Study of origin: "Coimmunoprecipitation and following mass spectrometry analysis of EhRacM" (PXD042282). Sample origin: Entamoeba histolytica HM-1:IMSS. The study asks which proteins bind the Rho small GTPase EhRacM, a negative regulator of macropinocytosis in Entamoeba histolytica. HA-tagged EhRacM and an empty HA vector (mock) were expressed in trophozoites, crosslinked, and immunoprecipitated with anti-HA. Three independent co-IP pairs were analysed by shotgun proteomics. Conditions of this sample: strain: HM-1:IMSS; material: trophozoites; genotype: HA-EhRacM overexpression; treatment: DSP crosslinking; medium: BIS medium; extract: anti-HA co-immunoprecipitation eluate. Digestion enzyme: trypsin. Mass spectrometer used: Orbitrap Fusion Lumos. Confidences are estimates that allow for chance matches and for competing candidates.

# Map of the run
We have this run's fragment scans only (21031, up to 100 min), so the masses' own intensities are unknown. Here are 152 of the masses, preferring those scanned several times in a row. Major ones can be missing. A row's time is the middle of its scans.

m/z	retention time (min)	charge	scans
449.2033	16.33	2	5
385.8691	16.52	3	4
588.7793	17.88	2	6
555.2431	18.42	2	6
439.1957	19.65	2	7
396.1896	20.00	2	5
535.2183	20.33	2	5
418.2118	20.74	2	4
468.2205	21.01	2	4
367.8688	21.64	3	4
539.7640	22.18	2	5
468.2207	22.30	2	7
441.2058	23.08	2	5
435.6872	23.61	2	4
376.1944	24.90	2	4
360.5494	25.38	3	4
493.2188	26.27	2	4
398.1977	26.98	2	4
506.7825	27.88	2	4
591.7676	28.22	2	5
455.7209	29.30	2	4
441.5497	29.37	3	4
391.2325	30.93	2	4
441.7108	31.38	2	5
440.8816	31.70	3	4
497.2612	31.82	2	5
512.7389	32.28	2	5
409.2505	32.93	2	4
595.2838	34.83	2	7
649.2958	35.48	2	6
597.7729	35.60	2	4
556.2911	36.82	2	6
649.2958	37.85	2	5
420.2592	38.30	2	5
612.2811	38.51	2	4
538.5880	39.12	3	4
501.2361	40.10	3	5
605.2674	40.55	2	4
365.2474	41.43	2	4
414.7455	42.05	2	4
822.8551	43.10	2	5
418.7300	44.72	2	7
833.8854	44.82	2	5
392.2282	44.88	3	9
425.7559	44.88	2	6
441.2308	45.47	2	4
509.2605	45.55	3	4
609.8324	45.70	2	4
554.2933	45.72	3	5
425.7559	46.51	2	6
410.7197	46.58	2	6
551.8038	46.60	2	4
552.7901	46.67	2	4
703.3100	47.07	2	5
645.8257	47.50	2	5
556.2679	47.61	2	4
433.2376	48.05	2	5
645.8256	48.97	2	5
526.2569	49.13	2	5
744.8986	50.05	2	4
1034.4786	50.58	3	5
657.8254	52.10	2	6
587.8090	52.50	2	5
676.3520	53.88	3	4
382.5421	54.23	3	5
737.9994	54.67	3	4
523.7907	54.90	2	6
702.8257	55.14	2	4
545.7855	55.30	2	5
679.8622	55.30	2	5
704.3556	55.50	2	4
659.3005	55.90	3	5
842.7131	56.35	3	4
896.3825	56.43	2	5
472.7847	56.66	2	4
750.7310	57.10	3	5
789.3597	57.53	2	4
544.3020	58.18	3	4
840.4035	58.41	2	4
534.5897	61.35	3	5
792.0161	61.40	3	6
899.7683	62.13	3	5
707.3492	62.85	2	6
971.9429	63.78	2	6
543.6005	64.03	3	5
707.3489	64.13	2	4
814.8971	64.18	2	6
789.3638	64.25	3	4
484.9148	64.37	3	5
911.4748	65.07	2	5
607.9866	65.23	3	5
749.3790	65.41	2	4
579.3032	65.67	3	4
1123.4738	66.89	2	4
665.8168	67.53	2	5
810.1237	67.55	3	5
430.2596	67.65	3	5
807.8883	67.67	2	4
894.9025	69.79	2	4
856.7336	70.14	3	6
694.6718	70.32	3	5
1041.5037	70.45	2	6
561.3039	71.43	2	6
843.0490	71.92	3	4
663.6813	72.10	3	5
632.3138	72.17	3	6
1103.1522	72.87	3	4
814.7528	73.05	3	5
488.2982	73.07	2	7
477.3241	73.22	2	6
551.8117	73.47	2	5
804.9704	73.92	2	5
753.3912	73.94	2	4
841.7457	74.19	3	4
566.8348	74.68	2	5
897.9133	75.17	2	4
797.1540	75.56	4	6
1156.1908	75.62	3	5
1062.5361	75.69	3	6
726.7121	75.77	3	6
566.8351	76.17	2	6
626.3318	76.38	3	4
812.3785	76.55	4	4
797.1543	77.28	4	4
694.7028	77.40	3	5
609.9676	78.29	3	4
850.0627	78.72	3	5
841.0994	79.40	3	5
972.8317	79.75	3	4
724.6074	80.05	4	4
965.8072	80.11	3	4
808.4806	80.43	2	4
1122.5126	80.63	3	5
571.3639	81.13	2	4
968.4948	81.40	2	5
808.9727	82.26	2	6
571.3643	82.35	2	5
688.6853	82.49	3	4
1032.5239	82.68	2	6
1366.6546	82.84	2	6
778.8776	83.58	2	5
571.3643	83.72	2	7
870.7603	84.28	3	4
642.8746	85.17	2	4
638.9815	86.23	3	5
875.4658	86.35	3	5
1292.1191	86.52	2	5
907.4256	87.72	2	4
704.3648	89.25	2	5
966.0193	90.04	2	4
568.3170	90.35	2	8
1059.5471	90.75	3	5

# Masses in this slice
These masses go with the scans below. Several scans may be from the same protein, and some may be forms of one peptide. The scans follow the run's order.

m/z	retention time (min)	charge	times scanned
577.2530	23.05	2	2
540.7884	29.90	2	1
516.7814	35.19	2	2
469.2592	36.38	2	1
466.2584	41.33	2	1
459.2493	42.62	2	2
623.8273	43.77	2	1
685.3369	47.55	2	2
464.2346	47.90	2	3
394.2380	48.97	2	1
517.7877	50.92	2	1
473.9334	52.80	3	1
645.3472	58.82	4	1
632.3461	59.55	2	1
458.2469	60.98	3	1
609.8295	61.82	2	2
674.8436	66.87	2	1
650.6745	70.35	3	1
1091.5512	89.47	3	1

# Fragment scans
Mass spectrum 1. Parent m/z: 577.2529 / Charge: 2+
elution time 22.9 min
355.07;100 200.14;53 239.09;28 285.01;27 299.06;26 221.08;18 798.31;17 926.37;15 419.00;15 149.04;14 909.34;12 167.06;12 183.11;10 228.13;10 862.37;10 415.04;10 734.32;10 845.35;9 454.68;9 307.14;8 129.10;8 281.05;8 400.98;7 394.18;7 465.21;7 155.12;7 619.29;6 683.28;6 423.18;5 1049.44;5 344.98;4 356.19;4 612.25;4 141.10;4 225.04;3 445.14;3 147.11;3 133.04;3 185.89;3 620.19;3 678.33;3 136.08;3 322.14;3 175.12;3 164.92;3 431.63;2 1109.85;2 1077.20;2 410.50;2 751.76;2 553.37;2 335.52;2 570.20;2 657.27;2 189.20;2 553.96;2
Leading candidate: NLQDAM(+15.99)ASC(+57.02)K (99%)
Protein: T-complex protein 1 subunit gamma (EHI_158250, C4M2E4)
Explained peaks: 147.11 y1 | 307.14 y2 | 394.18 y3 | 465.21 y4 | 612.25 y5 | 683.28 y6 | 798.31 y7 | 926.37 y8 | 228.13 b2 | 356.19 b3 | 129.10 y1-H2O | 619.29 y6-CH4SO | 734.32 y7-CH4SO | 862.37 y8-CH4SO | 909.34 y8-NH3 | 454.68 y8-H2O 2+ | 200.14 a2 | 133.04 C(cam) immonium

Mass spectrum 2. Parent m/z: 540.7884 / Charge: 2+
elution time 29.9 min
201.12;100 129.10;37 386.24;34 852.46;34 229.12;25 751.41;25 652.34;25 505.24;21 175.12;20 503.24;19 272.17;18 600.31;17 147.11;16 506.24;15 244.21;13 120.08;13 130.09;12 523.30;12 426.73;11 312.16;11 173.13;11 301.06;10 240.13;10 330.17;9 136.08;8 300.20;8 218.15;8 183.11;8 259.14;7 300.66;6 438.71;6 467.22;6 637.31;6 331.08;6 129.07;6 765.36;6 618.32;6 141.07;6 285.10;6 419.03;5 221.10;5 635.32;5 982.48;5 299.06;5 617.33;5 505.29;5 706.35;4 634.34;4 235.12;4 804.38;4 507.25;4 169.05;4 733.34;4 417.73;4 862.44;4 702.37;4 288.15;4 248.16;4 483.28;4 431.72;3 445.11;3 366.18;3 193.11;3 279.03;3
Leading candidate: DLTVEHPAAK (99%)
Protein: T-complex protein 1 subunit gamma (EHI_158250, C4M2E4)
Explained peaks: 147.11 y1 | 218.15 y2 | 386.24 y4 | 523.30 y5 | 652.34 y6 | 751.41 y7 | 852.46 y8 | 426.73 y8 2+ | 483.28 y9 2+ | 229.12 b2 | 330.17 b3 | 129.10 y1-H2O | 130.09 y1-NH3 | 634.34 y6-H2O | 635.32 y6-NH3 | 417.73 y8-H2O 2+ | 312.16 b3-H2O | 201.12 a2 | 235.12 int(HP) | 240.13 int(PAA) | 366.18 int(VEH) | 467.22 int(TVEH)

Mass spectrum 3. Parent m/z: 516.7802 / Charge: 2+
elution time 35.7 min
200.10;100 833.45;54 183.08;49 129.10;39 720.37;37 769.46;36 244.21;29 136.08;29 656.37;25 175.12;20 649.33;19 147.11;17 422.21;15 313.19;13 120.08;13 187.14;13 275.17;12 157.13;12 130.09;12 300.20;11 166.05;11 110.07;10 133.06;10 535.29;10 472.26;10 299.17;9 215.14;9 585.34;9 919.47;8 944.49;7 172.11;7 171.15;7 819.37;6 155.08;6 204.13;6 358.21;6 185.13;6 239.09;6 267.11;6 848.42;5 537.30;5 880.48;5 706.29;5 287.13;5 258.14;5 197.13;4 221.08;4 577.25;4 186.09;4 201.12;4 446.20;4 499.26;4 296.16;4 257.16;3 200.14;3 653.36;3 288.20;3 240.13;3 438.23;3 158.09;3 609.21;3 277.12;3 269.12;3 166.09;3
Leading candidate: AQLANIM(+15.99)AGK (99%)
Protein: T-complex protein 1 subunit gamma (EHI_158250, C4M2E4)
Explained peaks: 147.11 y1 | 204.13 y2 | 275.17 y3 | 422.21 y4 | 535.29 y5 | 649.33 y6 | 720.37 y7 | 833.45 y8 | 200.10 b2 | 313.19 b3 | 129.10 y1-H2O | 130.09 y1-NH3 | 257.16 y3-H2O | 258.14 y3-NH3 | 358.21 y4-CH4SO | 585.34 y6-CH4SO | 656.37 y7-CH4SO | 769.46 y8-CH4SO | 944.49 y9-NH3 | 183.08 b2-NH3 | 296.16 b3-NH3 | 172.11 a2 | 157.13 int(LA-CO) | 158.09 int(AN-CO) | 185.13 int(LA) | 186.09 int(AN) | 299.17 int(LAN) | 446.20 int(ANIM(+15.99))

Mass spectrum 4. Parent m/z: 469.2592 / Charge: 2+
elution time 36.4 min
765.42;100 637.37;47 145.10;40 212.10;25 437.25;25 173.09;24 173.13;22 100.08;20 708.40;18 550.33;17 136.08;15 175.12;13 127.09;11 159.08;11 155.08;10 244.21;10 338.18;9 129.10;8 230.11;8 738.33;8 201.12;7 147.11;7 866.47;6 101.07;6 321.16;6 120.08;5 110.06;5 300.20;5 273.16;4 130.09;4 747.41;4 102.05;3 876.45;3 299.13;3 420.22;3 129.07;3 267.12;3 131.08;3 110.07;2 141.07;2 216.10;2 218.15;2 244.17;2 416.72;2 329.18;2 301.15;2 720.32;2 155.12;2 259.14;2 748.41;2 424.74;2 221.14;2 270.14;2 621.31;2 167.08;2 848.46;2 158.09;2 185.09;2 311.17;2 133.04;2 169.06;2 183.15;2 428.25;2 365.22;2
Leading candidate: ATGASIVYR (99%)
Protein: T-complex protein 1 subunit gamma (EHI_158250, C4M2E4)
Explained peaks: 175.12 y1 | 338.18 y2 | 437.25 y3 | 550.33 y4 | 637.37 y5 | 708.40 y6 | 765.42 y7 | 866.47 y8 | 173.09 b2 | 230.11 b3 | 301.15 b4 | 158.09 y1-NH3 | 321.16 y2-NH3 | 420.22 y3-NH3 | 747.41 y7-H2O | 748.41 y7-NH3 | 848.46 y8-H2O | 424.74 y8-H2O 2+ | 155.08 b2-H2O | 212.10 b3-H2O | 145.10 a2 | 273.16 a4 | 101.07 int(GA-CO) | 129.07 int(GA) | 131.08 int(TG-CO) | 141.07 int(TG-H2O) | 159.08 int(TG) | 173.13 int(SI-CO) | 201.12 int(SI) | 216.10 int(GAS) | 329.18 int(GASI) | 136.08 Y immonium

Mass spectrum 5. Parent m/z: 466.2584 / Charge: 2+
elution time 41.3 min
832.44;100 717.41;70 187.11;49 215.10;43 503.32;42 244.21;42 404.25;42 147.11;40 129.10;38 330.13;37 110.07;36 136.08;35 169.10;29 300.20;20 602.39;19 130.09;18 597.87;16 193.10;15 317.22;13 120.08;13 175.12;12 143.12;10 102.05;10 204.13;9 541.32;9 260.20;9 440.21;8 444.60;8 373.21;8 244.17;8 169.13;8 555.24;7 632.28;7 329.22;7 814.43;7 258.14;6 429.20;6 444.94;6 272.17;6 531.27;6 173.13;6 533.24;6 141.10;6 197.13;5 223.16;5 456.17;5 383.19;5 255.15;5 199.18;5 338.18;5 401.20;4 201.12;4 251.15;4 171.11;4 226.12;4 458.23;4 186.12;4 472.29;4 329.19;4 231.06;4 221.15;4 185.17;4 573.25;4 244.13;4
Leading candidate: VDDVVSGIK (99%)
Protein: T-complex protein 1 subunit gamma (EHI_158250, C4M2E4)
Explained peaks: 147.11 y1 | 260.20 y2 | 317.22 y3 | 404.25 y4 | 503.32 y5 | 602.39 y6 | 717.41 y7 | 832.44 y8 | 215.10 b2 | 330.13 b3 | 429.20 b4 | 129.10 y1-H2O | 130.09 y1-NH3 | 814.43 y8-H2O | 187.11 a2 | 401.20 a4 | 143.12 int(GI-CO) | 171.11 int(GI) | 226.12 int(VSG-H2O) | 231.06 int(DD) | 244.13 int(VSG) | 258.14 int(SGI)

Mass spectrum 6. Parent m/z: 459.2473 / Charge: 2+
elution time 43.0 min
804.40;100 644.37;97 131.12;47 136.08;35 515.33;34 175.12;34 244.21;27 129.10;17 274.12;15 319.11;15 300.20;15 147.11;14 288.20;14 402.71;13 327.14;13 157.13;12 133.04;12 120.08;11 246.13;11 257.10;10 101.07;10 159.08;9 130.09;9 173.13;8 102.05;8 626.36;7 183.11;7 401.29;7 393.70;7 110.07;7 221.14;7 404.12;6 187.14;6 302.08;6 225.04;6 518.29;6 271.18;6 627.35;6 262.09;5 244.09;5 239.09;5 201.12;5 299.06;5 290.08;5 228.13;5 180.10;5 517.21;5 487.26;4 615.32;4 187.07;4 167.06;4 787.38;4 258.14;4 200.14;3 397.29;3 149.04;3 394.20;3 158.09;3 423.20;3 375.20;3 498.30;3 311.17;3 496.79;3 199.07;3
Leading candidate: LC(+57.02)ENIIR (99%)
Protein: T-complex protein 1 subunit gamma (EHI_158250, C4M2E4)
Explained peaks: 175.12 y1 | 288.20 y2 | 401.29 y3 | 515.33 y4 | 644.37 y5 | 804.40 y6 | 402.71 y6 2+ | 274.12 b2 | 517.21 b4 | 158.09 y1-NH3 | 271.18 y2-NH3 | 498.30 y4-NH3 | 626.36 y5-H2O | 627.35 y5-NH3 | 787.38 y6-NH3 | 393.70 y6-H2O 2+ | 394.20 y6-NH3 2+ | 246.13 a2 | 200.14 int(NI-CO) | 228.13 int(NI) | 244.09 int(EN) | 262.09 int(C(+57.02)E-CO) | 290.08 int(C(+57.02)E) | 404.12 int(C(+57.02)EN) | 102.05 E immonium | 133.04 C(cam) immonium

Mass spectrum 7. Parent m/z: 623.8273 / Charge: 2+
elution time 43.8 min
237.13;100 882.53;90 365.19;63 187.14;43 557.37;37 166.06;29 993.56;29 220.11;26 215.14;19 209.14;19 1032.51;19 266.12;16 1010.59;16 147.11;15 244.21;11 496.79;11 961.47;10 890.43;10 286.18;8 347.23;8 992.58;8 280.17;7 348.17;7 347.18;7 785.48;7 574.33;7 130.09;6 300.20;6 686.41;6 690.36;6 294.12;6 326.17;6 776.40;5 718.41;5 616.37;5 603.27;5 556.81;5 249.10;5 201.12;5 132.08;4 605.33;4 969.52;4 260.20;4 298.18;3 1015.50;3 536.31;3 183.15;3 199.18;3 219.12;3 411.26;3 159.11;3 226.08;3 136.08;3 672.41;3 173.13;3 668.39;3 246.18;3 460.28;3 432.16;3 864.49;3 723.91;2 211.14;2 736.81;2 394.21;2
Leading candidate: TLAANC(+57.02)GVDVVK (99%)
Protein: T-complex protein 1 subunit gamma (EHI_158250, C4M2E4)
Explained peaks: 147.11 y1 | 246.18 y2 | 460.28 y4 | 616.37 y6 | 776.40 y7 | 890.43 y8 | 961.47 y9 | 1032.51 y10 | 215.14 b2 | 286.18 b3 | 130.09 y1-NH3 | 187.14 a2
Likely co-fragmented peptide: VHQPVEPLSIK [z=2] - 237.13 b2 | 260.20 y2 | 347.23 y3 | 365.19 b3 | 557.37 y5 | 686.41 y6 | 690.36 b6 | 785.48 y7 | 882.53 y8 | 1010.59 y9

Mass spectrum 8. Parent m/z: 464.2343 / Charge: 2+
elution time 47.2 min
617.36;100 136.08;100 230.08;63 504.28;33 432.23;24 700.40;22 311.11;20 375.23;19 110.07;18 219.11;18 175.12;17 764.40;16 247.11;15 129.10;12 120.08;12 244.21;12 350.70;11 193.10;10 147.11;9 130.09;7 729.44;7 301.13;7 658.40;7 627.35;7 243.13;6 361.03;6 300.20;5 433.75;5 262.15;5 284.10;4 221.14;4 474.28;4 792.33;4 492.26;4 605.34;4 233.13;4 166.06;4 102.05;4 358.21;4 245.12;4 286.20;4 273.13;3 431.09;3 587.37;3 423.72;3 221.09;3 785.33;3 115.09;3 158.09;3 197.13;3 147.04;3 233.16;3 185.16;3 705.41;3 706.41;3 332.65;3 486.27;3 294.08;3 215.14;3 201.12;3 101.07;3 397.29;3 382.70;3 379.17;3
Leading candidate: YM(+15.99)IELSR (99%)
Protein: T-complex protein 1 subunit gamma (EHI_158250, C4M2E4)
Explained peaks: 175.12 y1 | 262.15 y2 | 375.23 y3 | 504.28 y4 | 617.36 y5 | 764.40 y6 | 382.70 y6 2+ | 311.11 b2 | 158.09 y1-NH3 | 245.12 y2-NH3 | 358.21 y3-NH3 | 486.27 y4-H2O | 700.40 y6-CH4SO | 350.70 y6-CH4SO 2+ | 247.11 b2-CH4SO | 432.23 prec-CH4SO 2+ | 201.12 int(LS) | 215.14 int(IE-CO) | 243.13 int(IE) | 102.05 E immonium | 136.08 Y immonium
Likely co-fragmented peptide: YHPEHAAILWR [z=3] - 301.13 b2 | 474.28 y3 | 587.37 y4 | 658.40 y5 | 729.44 y6

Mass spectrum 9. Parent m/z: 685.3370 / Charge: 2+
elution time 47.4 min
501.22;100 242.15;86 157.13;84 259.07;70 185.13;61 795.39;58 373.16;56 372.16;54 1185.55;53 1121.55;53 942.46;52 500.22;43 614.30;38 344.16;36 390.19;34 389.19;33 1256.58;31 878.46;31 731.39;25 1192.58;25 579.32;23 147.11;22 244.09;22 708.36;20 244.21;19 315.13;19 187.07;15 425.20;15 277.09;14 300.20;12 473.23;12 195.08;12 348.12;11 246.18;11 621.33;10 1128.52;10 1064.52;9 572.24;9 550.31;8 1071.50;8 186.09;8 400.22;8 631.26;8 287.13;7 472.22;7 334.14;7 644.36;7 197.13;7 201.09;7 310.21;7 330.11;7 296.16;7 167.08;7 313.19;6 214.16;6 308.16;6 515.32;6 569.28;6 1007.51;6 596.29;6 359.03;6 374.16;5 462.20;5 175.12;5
Leading candidate: IAGGEFSESM(+15.99)VVK (99%)
Protein: T-complex protein 1 subunit gamma (EHI_158250, C4M2E4)
Explained peaks: 147.11 y1 | 246.18 y2 | 579.32 y5 | 708.36 y6 | 795.39 y7 | 942.46 y8 | 1071.50 y9 | 1128.52 y10 | 1185.55 y11 | 1256.58 y12 | 185.13 b2 | 242.15 b3 | 515.32 y5-CH4SO | 644.36 y6-CH4SO | 731.39 y7-CH4SO | 878.46 y8-CH4SO | 1007.51 y9-CH4SO | 1064.52 y10-CH4SO | 1121.55 y11-CH4SO | 1192.58 y12-CH4SO | 157.13 a2 | 214.16 a3 | 186.09 int(AGG) | 244.09 int(GGE) | 315.13 int(AGGE) | 334.14 int(GEF)

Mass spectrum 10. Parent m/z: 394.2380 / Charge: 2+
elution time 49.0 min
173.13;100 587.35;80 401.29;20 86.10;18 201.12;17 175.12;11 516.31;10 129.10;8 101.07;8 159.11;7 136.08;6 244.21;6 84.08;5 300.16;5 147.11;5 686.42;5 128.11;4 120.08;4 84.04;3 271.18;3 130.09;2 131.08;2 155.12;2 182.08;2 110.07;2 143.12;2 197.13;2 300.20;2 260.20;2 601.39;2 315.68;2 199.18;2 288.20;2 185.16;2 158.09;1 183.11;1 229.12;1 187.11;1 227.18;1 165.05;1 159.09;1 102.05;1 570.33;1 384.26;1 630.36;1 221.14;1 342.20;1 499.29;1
Leading candidate: TVADLIR (99%)
Protein: T-complex protein 1 subunit gamma (EHI_158250, C4M2E4)
Explained peaks: 175.12 y1 | 288.20 y2 | 401.29 y3 | 516.31 y4 | 587.35 y5 | 686.42 y6 | 201.12 b2 | 158.09 y1-NH3 | 271.18 y2-NH3 | 384.26 y3-NH3 | 499.29 y4-NH3 | 570.33 y5-NH3 | 183.11 b2-H2O | 173.13 a2 | 199.18 int(LI-CO) | 227.18 int(LI) | 229.12 int(DL) | 300.16 int(ADL) | 342.20 int(DLI) | 86.10 L/I immonium

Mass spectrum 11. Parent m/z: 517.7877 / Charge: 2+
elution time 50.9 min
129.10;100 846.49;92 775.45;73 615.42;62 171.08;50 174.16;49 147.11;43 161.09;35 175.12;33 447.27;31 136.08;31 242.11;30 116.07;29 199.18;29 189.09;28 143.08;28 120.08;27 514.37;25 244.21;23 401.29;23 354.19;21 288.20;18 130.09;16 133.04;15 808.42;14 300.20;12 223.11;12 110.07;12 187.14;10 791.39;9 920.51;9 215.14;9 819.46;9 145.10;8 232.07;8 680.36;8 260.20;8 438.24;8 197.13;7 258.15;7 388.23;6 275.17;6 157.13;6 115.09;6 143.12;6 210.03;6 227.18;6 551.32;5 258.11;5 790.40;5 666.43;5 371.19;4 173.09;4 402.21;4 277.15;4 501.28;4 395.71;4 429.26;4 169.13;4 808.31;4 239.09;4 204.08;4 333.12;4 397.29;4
Leading candidate: STAC(+57.02)TILLR (99%)
Protein: T-complex protein 1 subunit gamma (EHI_158250, C4M2E4)
Explained peaks: 175.12 y1 | 288.20 y2 | 401.29 y3 | 514.37 y4 | 615.42 y5 | 775.45 y6 | 388.23 y6 2+ | 846.49 y7 | 189.09 b2 | 171.08 b2-H2O | 242.11 b3-H2O | 161.09 a2 | 145.10 int(TA-CO) | 173.09 int(TA) | 187.14 int(TI-CO) | 197.13 int(TI-H2O) | 199.18 int(IL-CO) | 204.08 int(AC(+57.02)-CO) | 215.14 int(TI) | 227.18 int(IL) | 232.07 int(AC(+57.02)) | 333.12 int(TAC(+57.02)) | 133.04 C(cam) immonium

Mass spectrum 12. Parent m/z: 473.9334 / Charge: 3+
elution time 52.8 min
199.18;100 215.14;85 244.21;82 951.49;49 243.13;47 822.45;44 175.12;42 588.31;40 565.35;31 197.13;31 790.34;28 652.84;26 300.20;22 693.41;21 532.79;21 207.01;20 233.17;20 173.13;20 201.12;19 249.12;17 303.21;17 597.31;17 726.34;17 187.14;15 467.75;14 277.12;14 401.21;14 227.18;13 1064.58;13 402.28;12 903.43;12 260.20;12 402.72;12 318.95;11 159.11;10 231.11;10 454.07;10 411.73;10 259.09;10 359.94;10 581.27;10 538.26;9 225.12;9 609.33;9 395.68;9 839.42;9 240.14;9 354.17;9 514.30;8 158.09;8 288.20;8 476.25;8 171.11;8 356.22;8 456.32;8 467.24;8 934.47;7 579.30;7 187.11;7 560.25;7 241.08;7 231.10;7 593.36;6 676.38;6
Leading candidate: LIELEEQYVKR (99%)
Protein: T-complex protein 1 subunit gamma (EHI_158250, C4M2E4)
Explained peaks: 175.12 y1 | 303.21 y2 | 402.28 y3 | 565.35 y4 | 693.41 y5 | 822.45 y6 | 411.73 y6 2+ | 951.49 y7 | 476.25 y7 2+ | 1064.58 y8 | 532.79 y8 2+ | 597.31 y9 2+ | 227.18 b2 | 356.22 b3 | 158.09 y1-NH3 | 676.38 y5-NH3 | 402.72 y6-H2O 2+ | 934.47 y7-NH3 | 467.24 y7-H2O 2+ | 588.31 y9-H2O 2+ | 199.18 a2 | 215.14 int(IE-CO) | 225.12 int(IE-H2O) | 231.10 int(EE-CO) | 241.08 int(EE-H2O) | 243.13 int(IE) | 259.09 int(EE)

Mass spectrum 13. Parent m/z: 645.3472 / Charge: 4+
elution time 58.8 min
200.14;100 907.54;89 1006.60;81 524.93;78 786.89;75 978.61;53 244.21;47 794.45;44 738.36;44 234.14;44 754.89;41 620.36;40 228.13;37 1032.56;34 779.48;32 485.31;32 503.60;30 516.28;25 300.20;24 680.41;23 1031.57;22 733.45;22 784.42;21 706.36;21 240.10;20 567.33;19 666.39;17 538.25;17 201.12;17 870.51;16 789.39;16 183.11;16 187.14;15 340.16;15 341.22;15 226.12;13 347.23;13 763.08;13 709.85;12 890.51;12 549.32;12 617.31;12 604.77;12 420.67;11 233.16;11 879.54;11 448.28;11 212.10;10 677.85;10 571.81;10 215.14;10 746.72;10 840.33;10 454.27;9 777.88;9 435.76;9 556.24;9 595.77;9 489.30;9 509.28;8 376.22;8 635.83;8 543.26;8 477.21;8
Leading candidate: NLIARPELVPGGGASEM(+15.99)HIATTLSK (99%)
Protein: T-complex protein 1 subunit gamma (EHI_158250, C4M2E4)
Explained peaks: 234.14 y2 | 347.23 y3 | 448.28 y4 | 549.32 y5 | 620.36 y6 | 733.45 y7 | 870.51 y8 | 435.76 y8 2+ | 509.28 y9 2+ | 617.31 y11 2+ | 709.85 y14 2+ | 738.36 y15 2+ | 786.89 y16 2+ | 524.93 y16 3+ | 746.72 y22 3+ | 784.42 y23 3+ | 228.13 b2 | 341.22 b3 | 794.45 b7 | 907.54 b8 | 454.27 b8 2+ | 1006.60 b9 | 677.85 y14-CH4SO 2+ | 706.36 y15-CH4SO 2+ | 754.89 y16-CH4SO 2+ | 777.88 y16-H2O 2+ | 890.51 b8-NH3 | 200.14 a2 | 879.54 a8 | 978.61 a9 | 183.11 int(LS-H2O) | 187.14 int(TL-CO) | 201.12 int(LS) | 212.10 int(PGG) | 215.14 int(TL) | 340.16 int(PGGGA)

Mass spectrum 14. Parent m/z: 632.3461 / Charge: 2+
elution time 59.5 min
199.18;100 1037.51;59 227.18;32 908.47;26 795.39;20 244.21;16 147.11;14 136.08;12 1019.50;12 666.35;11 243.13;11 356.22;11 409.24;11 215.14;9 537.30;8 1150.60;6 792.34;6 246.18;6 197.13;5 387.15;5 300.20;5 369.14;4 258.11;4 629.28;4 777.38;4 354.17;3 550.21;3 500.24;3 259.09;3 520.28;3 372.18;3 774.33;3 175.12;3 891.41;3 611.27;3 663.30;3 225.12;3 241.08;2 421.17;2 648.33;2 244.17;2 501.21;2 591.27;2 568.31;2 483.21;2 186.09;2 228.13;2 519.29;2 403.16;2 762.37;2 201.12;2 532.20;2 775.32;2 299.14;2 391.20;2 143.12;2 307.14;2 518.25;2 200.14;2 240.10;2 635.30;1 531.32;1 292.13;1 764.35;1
Against scan 12, this peptide measures about 156.10 Da lighter. Recurring here: that scan's b2 and b3. Moved by the same mass: scan 12's y2 to 147.11 (y1 here), y3 to 246.18 (y2 here), y4 to 409.24 (y3 here), y5 to 537.30 (y4 here), y6 to 666.35 (y5 here).
Leading candidate: LIELEEQYVK (99%)
Protein: T-complex protein 1 subunit gamma (EHI_158250, C4M2E4)
Explained peaks: 147.11 y1 | 246.18 y2 | 409.24 y3 | 537.30 y4 | 666.35 y5 | 795.39 y6 | 908.47 y7 | 1037.51 y8 | 1150.60 y9 | 227.18 b2 | 356.22 b3 | 519.29 y4-H2O | 520.28 y4-NH3 | 648.33 y5-H2O | 777.38 y6-H2O | 1019.50 y8-H2O | 199.18 a2 | 215.14 int(IE-CO) | 225.12 int(IE-H2O) | 240.10 int(EQ-H2O) | 241.08 int(EE-H2O) | 243.13 int(IE) | 258.11 int(EQ) | 259.09 int(EE) | 292.13 int(QY) | 354.17 int(ELE-H2O) | 369.14 int(EEQ-H2O) | 372.18 int(ELE) | 387.15 int(EEQ) | 391.20 int(QYV) | 403.16 int(EQY-H2O) | 421.17 int(EQY) | 500.24 int(LEEQ) | 550.21 int(EEQY) | 136.08 Y immonium

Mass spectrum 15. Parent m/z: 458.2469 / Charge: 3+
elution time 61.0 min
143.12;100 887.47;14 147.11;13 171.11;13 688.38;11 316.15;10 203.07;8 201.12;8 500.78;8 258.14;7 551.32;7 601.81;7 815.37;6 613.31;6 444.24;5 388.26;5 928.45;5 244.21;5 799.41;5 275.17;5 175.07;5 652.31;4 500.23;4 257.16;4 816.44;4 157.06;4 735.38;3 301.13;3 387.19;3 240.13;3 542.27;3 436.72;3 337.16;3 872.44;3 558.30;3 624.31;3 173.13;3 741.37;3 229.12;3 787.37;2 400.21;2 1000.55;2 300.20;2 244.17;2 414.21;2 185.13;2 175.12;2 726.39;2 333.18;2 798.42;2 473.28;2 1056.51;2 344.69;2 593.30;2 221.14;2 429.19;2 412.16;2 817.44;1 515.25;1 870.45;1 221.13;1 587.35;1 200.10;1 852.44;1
Leading candidate: GISDIAQHYLQK (99%)
Protein: T-complex protein 1 subunit gamma (EHI_158250, C4M2E4)
Explained peaks: 147.11 y1 | 275.17 y2 | 388.26 y3 | 551.32 y4 | 688.38 y5 | 344.69 y5 2+ | 816.44 y6 | 887.47 y7 | 444.24 y7 2+ | 1000.55 y8 | 500.78 y8 2+ | 558.30 y9 2+ | 601.81 y10 2+ | 171.11 b2 | 258.14 b3 | 257.16 y2-H2O | 799.41 y6-NH3 | 400.21 y6-NH3 2+ | 870.45 y7-NH3 | 593.30 y10-NH3 2+ | 240.13 b3-H2O | 143.12 a2 | 173.13 int(IS-CO) | 175.07 int(SD-CO) | 185.13 int(IA) | 200.10 int(AQ) | 201.12 int(IS) | 203.07 int(SD) | 229.12 int(DI) | 301.13 int(HY) | 316.15 int(ISD) | 337.16 int(AQH) | 387.19 int(SDIA) | 414.21 int(HYL) | 429.19 int(QHY) | 500.23 int(AQHY) | 542.27 int(QHYL)

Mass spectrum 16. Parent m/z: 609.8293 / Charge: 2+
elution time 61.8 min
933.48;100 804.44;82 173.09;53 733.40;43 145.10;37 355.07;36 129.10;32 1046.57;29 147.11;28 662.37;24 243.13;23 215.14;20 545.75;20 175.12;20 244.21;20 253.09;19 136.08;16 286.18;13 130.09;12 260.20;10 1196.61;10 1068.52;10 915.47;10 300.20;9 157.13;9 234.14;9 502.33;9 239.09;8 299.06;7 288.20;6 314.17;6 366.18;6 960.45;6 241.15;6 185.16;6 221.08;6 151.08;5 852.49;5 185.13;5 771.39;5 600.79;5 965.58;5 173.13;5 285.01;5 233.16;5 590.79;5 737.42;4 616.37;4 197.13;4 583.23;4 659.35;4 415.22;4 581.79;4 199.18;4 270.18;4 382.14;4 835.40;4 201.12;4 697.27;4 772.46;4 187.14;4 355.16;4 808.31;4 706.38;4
Leading candidate: TAIEAAC(+57.02)TLLR (99%)
Protein: T-complex protein 1 subunit gamma (EHI_158250, C4M2E4)
Explained peaks: 175.12 y1 | 288.20 y2 | 502.33 y4 | 662.37 y5 | 733.40 y6 | 804.44 y7 | 933.48 y8 | 1046.57 y9 | 173.09 b2 | 286.18 b3 | 415.22 b4 | 915.47 y8-H2O | 145.10 a2 | 157.13 int(AI-CO) | 185.13 int(AI) | 187.14 int(TL-CO) | 197.13 int(TL-H2O) | 215.14 int(TL) | 243.13 int(IE) | 314.17 int(AIE)

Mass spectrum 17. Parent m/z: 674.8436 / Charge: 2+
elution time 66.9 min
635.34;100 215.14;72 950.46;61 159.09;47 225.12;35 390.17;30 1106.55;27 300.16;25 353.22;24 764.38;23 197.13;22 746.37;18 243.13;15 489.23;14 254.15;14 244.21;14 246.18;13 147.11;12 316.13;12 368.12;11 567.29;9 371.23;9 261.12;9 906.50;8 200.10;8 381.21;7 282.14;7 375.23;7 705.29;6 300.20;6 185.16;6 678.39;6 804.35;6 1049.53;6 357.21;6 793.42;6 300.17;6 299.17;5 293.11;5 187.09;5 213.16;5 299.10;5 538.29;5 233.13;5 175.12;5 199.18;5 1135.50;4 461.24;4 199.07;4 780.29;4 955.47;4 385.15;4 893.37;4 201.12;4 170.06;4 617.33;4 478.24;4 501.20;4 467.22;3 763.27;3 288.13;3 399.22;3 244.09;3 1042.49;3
Leading candidate: ELGVWEPYEVK (99%)
Protein: T-complex protein 1 subunit gamma (EHI_158250, C4M2E4)
Explained peaks: 147.11 y1 | 246.18 y2 | 375.23 y3 | 538.29 y4 | 635.34 y5 | 764.38 y6 | 950.46 y7 | 1049.53 y8 | 1106.55 y9 | 243.13 b2 | 300.16 b3 | 399.22 b4 | 357.21 y3-H2O | 617.33 y5-H2O | 746.37 y6-H2O | 467.22 y7-NH3 2+ | 225.12 b2-H2O | 282.14 b3-H2O | 381.21 b4-H2O | 567.29 b5-H2O | 215.14 a2 | 371.23 a4 | 233.13 int(PY-CO) | 261.12 int(PY) | 288.13 int(WE-CO) | 293.11 int(YE) | 316.13 int(WE) | 390.17 int(EPY) | 489.23 int(PYEV) | 159.09 W immonium

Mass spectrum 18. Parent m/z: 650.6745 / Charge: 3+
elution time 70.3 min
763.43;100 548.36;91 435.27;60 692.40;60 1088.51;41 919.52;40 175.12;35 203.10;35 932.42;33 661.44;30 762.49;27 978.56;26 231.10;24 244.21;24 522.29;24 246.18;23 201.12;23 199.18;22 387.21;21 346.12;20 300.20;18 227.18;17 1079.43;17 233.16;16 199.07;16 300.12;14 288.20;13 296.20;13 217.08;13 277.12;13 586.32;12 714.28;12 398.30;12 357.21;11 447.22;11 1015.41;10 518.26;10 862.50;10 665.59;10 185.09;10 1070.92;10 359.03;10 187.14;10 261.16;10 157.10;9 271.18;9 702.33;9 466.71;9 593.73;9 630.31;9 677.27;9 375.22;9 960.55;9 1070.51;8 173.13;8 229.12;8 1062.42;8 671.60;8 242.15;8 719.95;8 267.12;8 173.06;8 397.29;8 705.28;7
Leading candidate: TEDLKETDVGVAGLFEVK (99%)
Protein: T-complex protein 1 subunit gamma (EHI_158250, C4M2E4)
Explained peaks: 246.18 y2 | 375.22 y3 | 522.29 y4 | 692.40 y6 | 763.43 y7 | 862.50 y8 | 919.52 y9 | 231.10 b2 | 346.12 b3 | 932.42 b8 | 466.71 b8 2+ | 1088.51 b10 | 357.21 y3-H2O | 1070.51 b10-H2O | 203.10 a2 | 242.15 int(AGL) | 447.22 int(GLFE)

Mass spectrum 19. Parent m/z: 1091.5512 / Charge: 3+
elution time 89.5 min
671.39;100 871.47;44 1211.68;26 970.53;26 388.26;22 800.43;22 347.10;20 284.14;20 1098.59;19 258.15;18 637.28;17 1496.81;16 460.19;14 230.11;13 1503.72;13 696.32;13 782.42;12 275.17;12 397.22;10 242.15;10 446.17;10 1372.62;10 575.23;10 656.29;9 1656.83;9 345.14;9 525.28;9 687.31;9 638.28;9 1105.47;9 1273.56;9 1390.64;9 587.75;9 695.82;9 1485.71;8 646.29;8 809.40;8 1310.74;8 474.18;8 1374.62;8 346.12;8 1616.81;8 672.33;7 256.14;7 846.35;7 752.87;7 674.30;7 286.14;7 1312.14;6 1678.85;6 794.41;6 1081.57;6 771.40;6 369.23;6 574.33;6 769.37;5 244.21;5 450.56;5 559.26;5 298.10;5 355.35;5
Leading candidate: TQDETVGDGTTSVVILC(+57.02)GEVLQVAEPWIQK (99%)
Protein: T-complex protein 1 subunit gamma (EHI_158250, C4M2E4)
Explained peaks: 275.17 y2 | 388.26 y3 | 574.33 y4 | 671.39 y5 | 800.43 y6 | 871.47 y7 | 970.53 y8 | 1098.59 y9 | 1211.68 y10 | 1310.74 y11 | 1496.81 y13 | 1656.83 y14 | 230.11 b2 | 345.14 b3 | 474.18 b4 | 575.23 b5 | 674.30 b6 | 846.35 b8 | 1105.47 b11 | 1390.64 b14 | 1503.72 b15 | 1616.81 b16 | 258.15 y2-NH3 | 782.42 y6-H2O | 1081.57 y9-NH3 | 656.29 b6-H2O | 1273.56 b13-H2O | 1372.62 b14-H2O | 1485.71 b15-H2O | 242.15 int(LQ) | 256.14 int(PW-CO) | 284.14 int(PW) | 286.14 int(GEV) | 346.12 int(DET) | 347.10 int(C(+57.02)GE) | 397.22 int(PWI) | 446.17 int(C(+57.02)GEV) | 460.19 int(LC(+57.02)GE) | 525.28 int(PWIQ)

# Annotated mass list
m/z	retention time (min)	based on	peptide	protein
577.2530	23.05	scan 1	NLQDAM(+15.99)ASC(+57.02)K	T-complex protein 1 subunit gamma (C4M2E4)
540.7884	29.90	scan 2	DLTVEHPAAK	T-complex protein 1 subunit gamma (C4M2E4)
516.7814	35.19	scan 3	AQLANIM(+15.99)AGK	T-complex protein 1 subunit gamma (C4M2E4)
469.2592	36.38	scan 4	ATGASIVYR	T-complex protein 1 subunit gamma (C4M2E4)
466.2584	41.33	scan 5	VDDVVSGIK	T-complex protein 1 subunit gamma (C4M2E4)
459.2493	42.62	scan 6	LC(+57.02)ENIIR	T-complex protein 1 subunit gamma (C4M2E4)
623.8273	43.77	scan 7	TLAANC(+57.02)GVDVVK	T-complex protein 1 subunit gamma (C4M2E4)
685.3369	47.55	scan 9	IAGGEFSESM(+15.99)VVK	T-complex protein 1 subunit gamma (C4M2E4)
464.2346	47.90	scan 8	YM(+15.99)IELSR	T-complex protein 1 subunit gamma (C4M2E4)
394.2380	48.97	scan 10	TVADLIR	T-complex protein 1 subunit gamma (C4M2E4)
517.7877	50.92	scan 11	STAC(+57.02)TILLR	T-complex protein 1 subunit gamma (C4M2E4)
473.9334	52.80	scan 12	LIELEEQYVKR	T-complex protein 1 subunit gamma (C4M2E4)
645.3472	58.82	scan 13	NLIARPELVPGGGASEM(+15.99)HIATTLSK	T-complex protein 1 subunit gamma (C4M2E4)
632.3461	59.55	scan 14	LIELEEQYVK	T-complex protein 1 subunit gamma (C4M2E4)
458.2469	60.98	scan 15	GISDIAQHYLQK	T-complex protein 1 subunit gamma (C4M2E4)
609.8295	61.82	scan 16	TAIEAAC(+57.02)TLLR	T-complex protein 1 subunit gamma (C4M2E4)
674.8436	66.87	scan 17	ELGVWEPYEVK	T-complex protein 1 subunit gamma (C4M2E4)
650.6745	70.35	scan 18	TEDLKETDVGVAGLFEVK	T-complex protein 1 subunit gamma (C4M2E4)
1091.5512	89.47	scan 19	TQDETVGDGTTSVVILC(+57.02)GEVLQVAEPWIQK	T-complex protein 1 subunit gamma (C4M2E4)

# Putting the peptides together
- Scans 1, 2, 3, 4, 5, 6, 7, 8, 9, 10, 11, 12, 13, 14, 15, 16, 17, 18 and 19: 19 peptides of T-complex protein 1 subunit gamma (EHI_158250, C4M2E4). These scans cover residues 20-36, 67-113, 206-218, 269-286, 297-308, 328-354, 370-378, 391-425, 451-462, 494-504 and 510-529 of its 551 residues.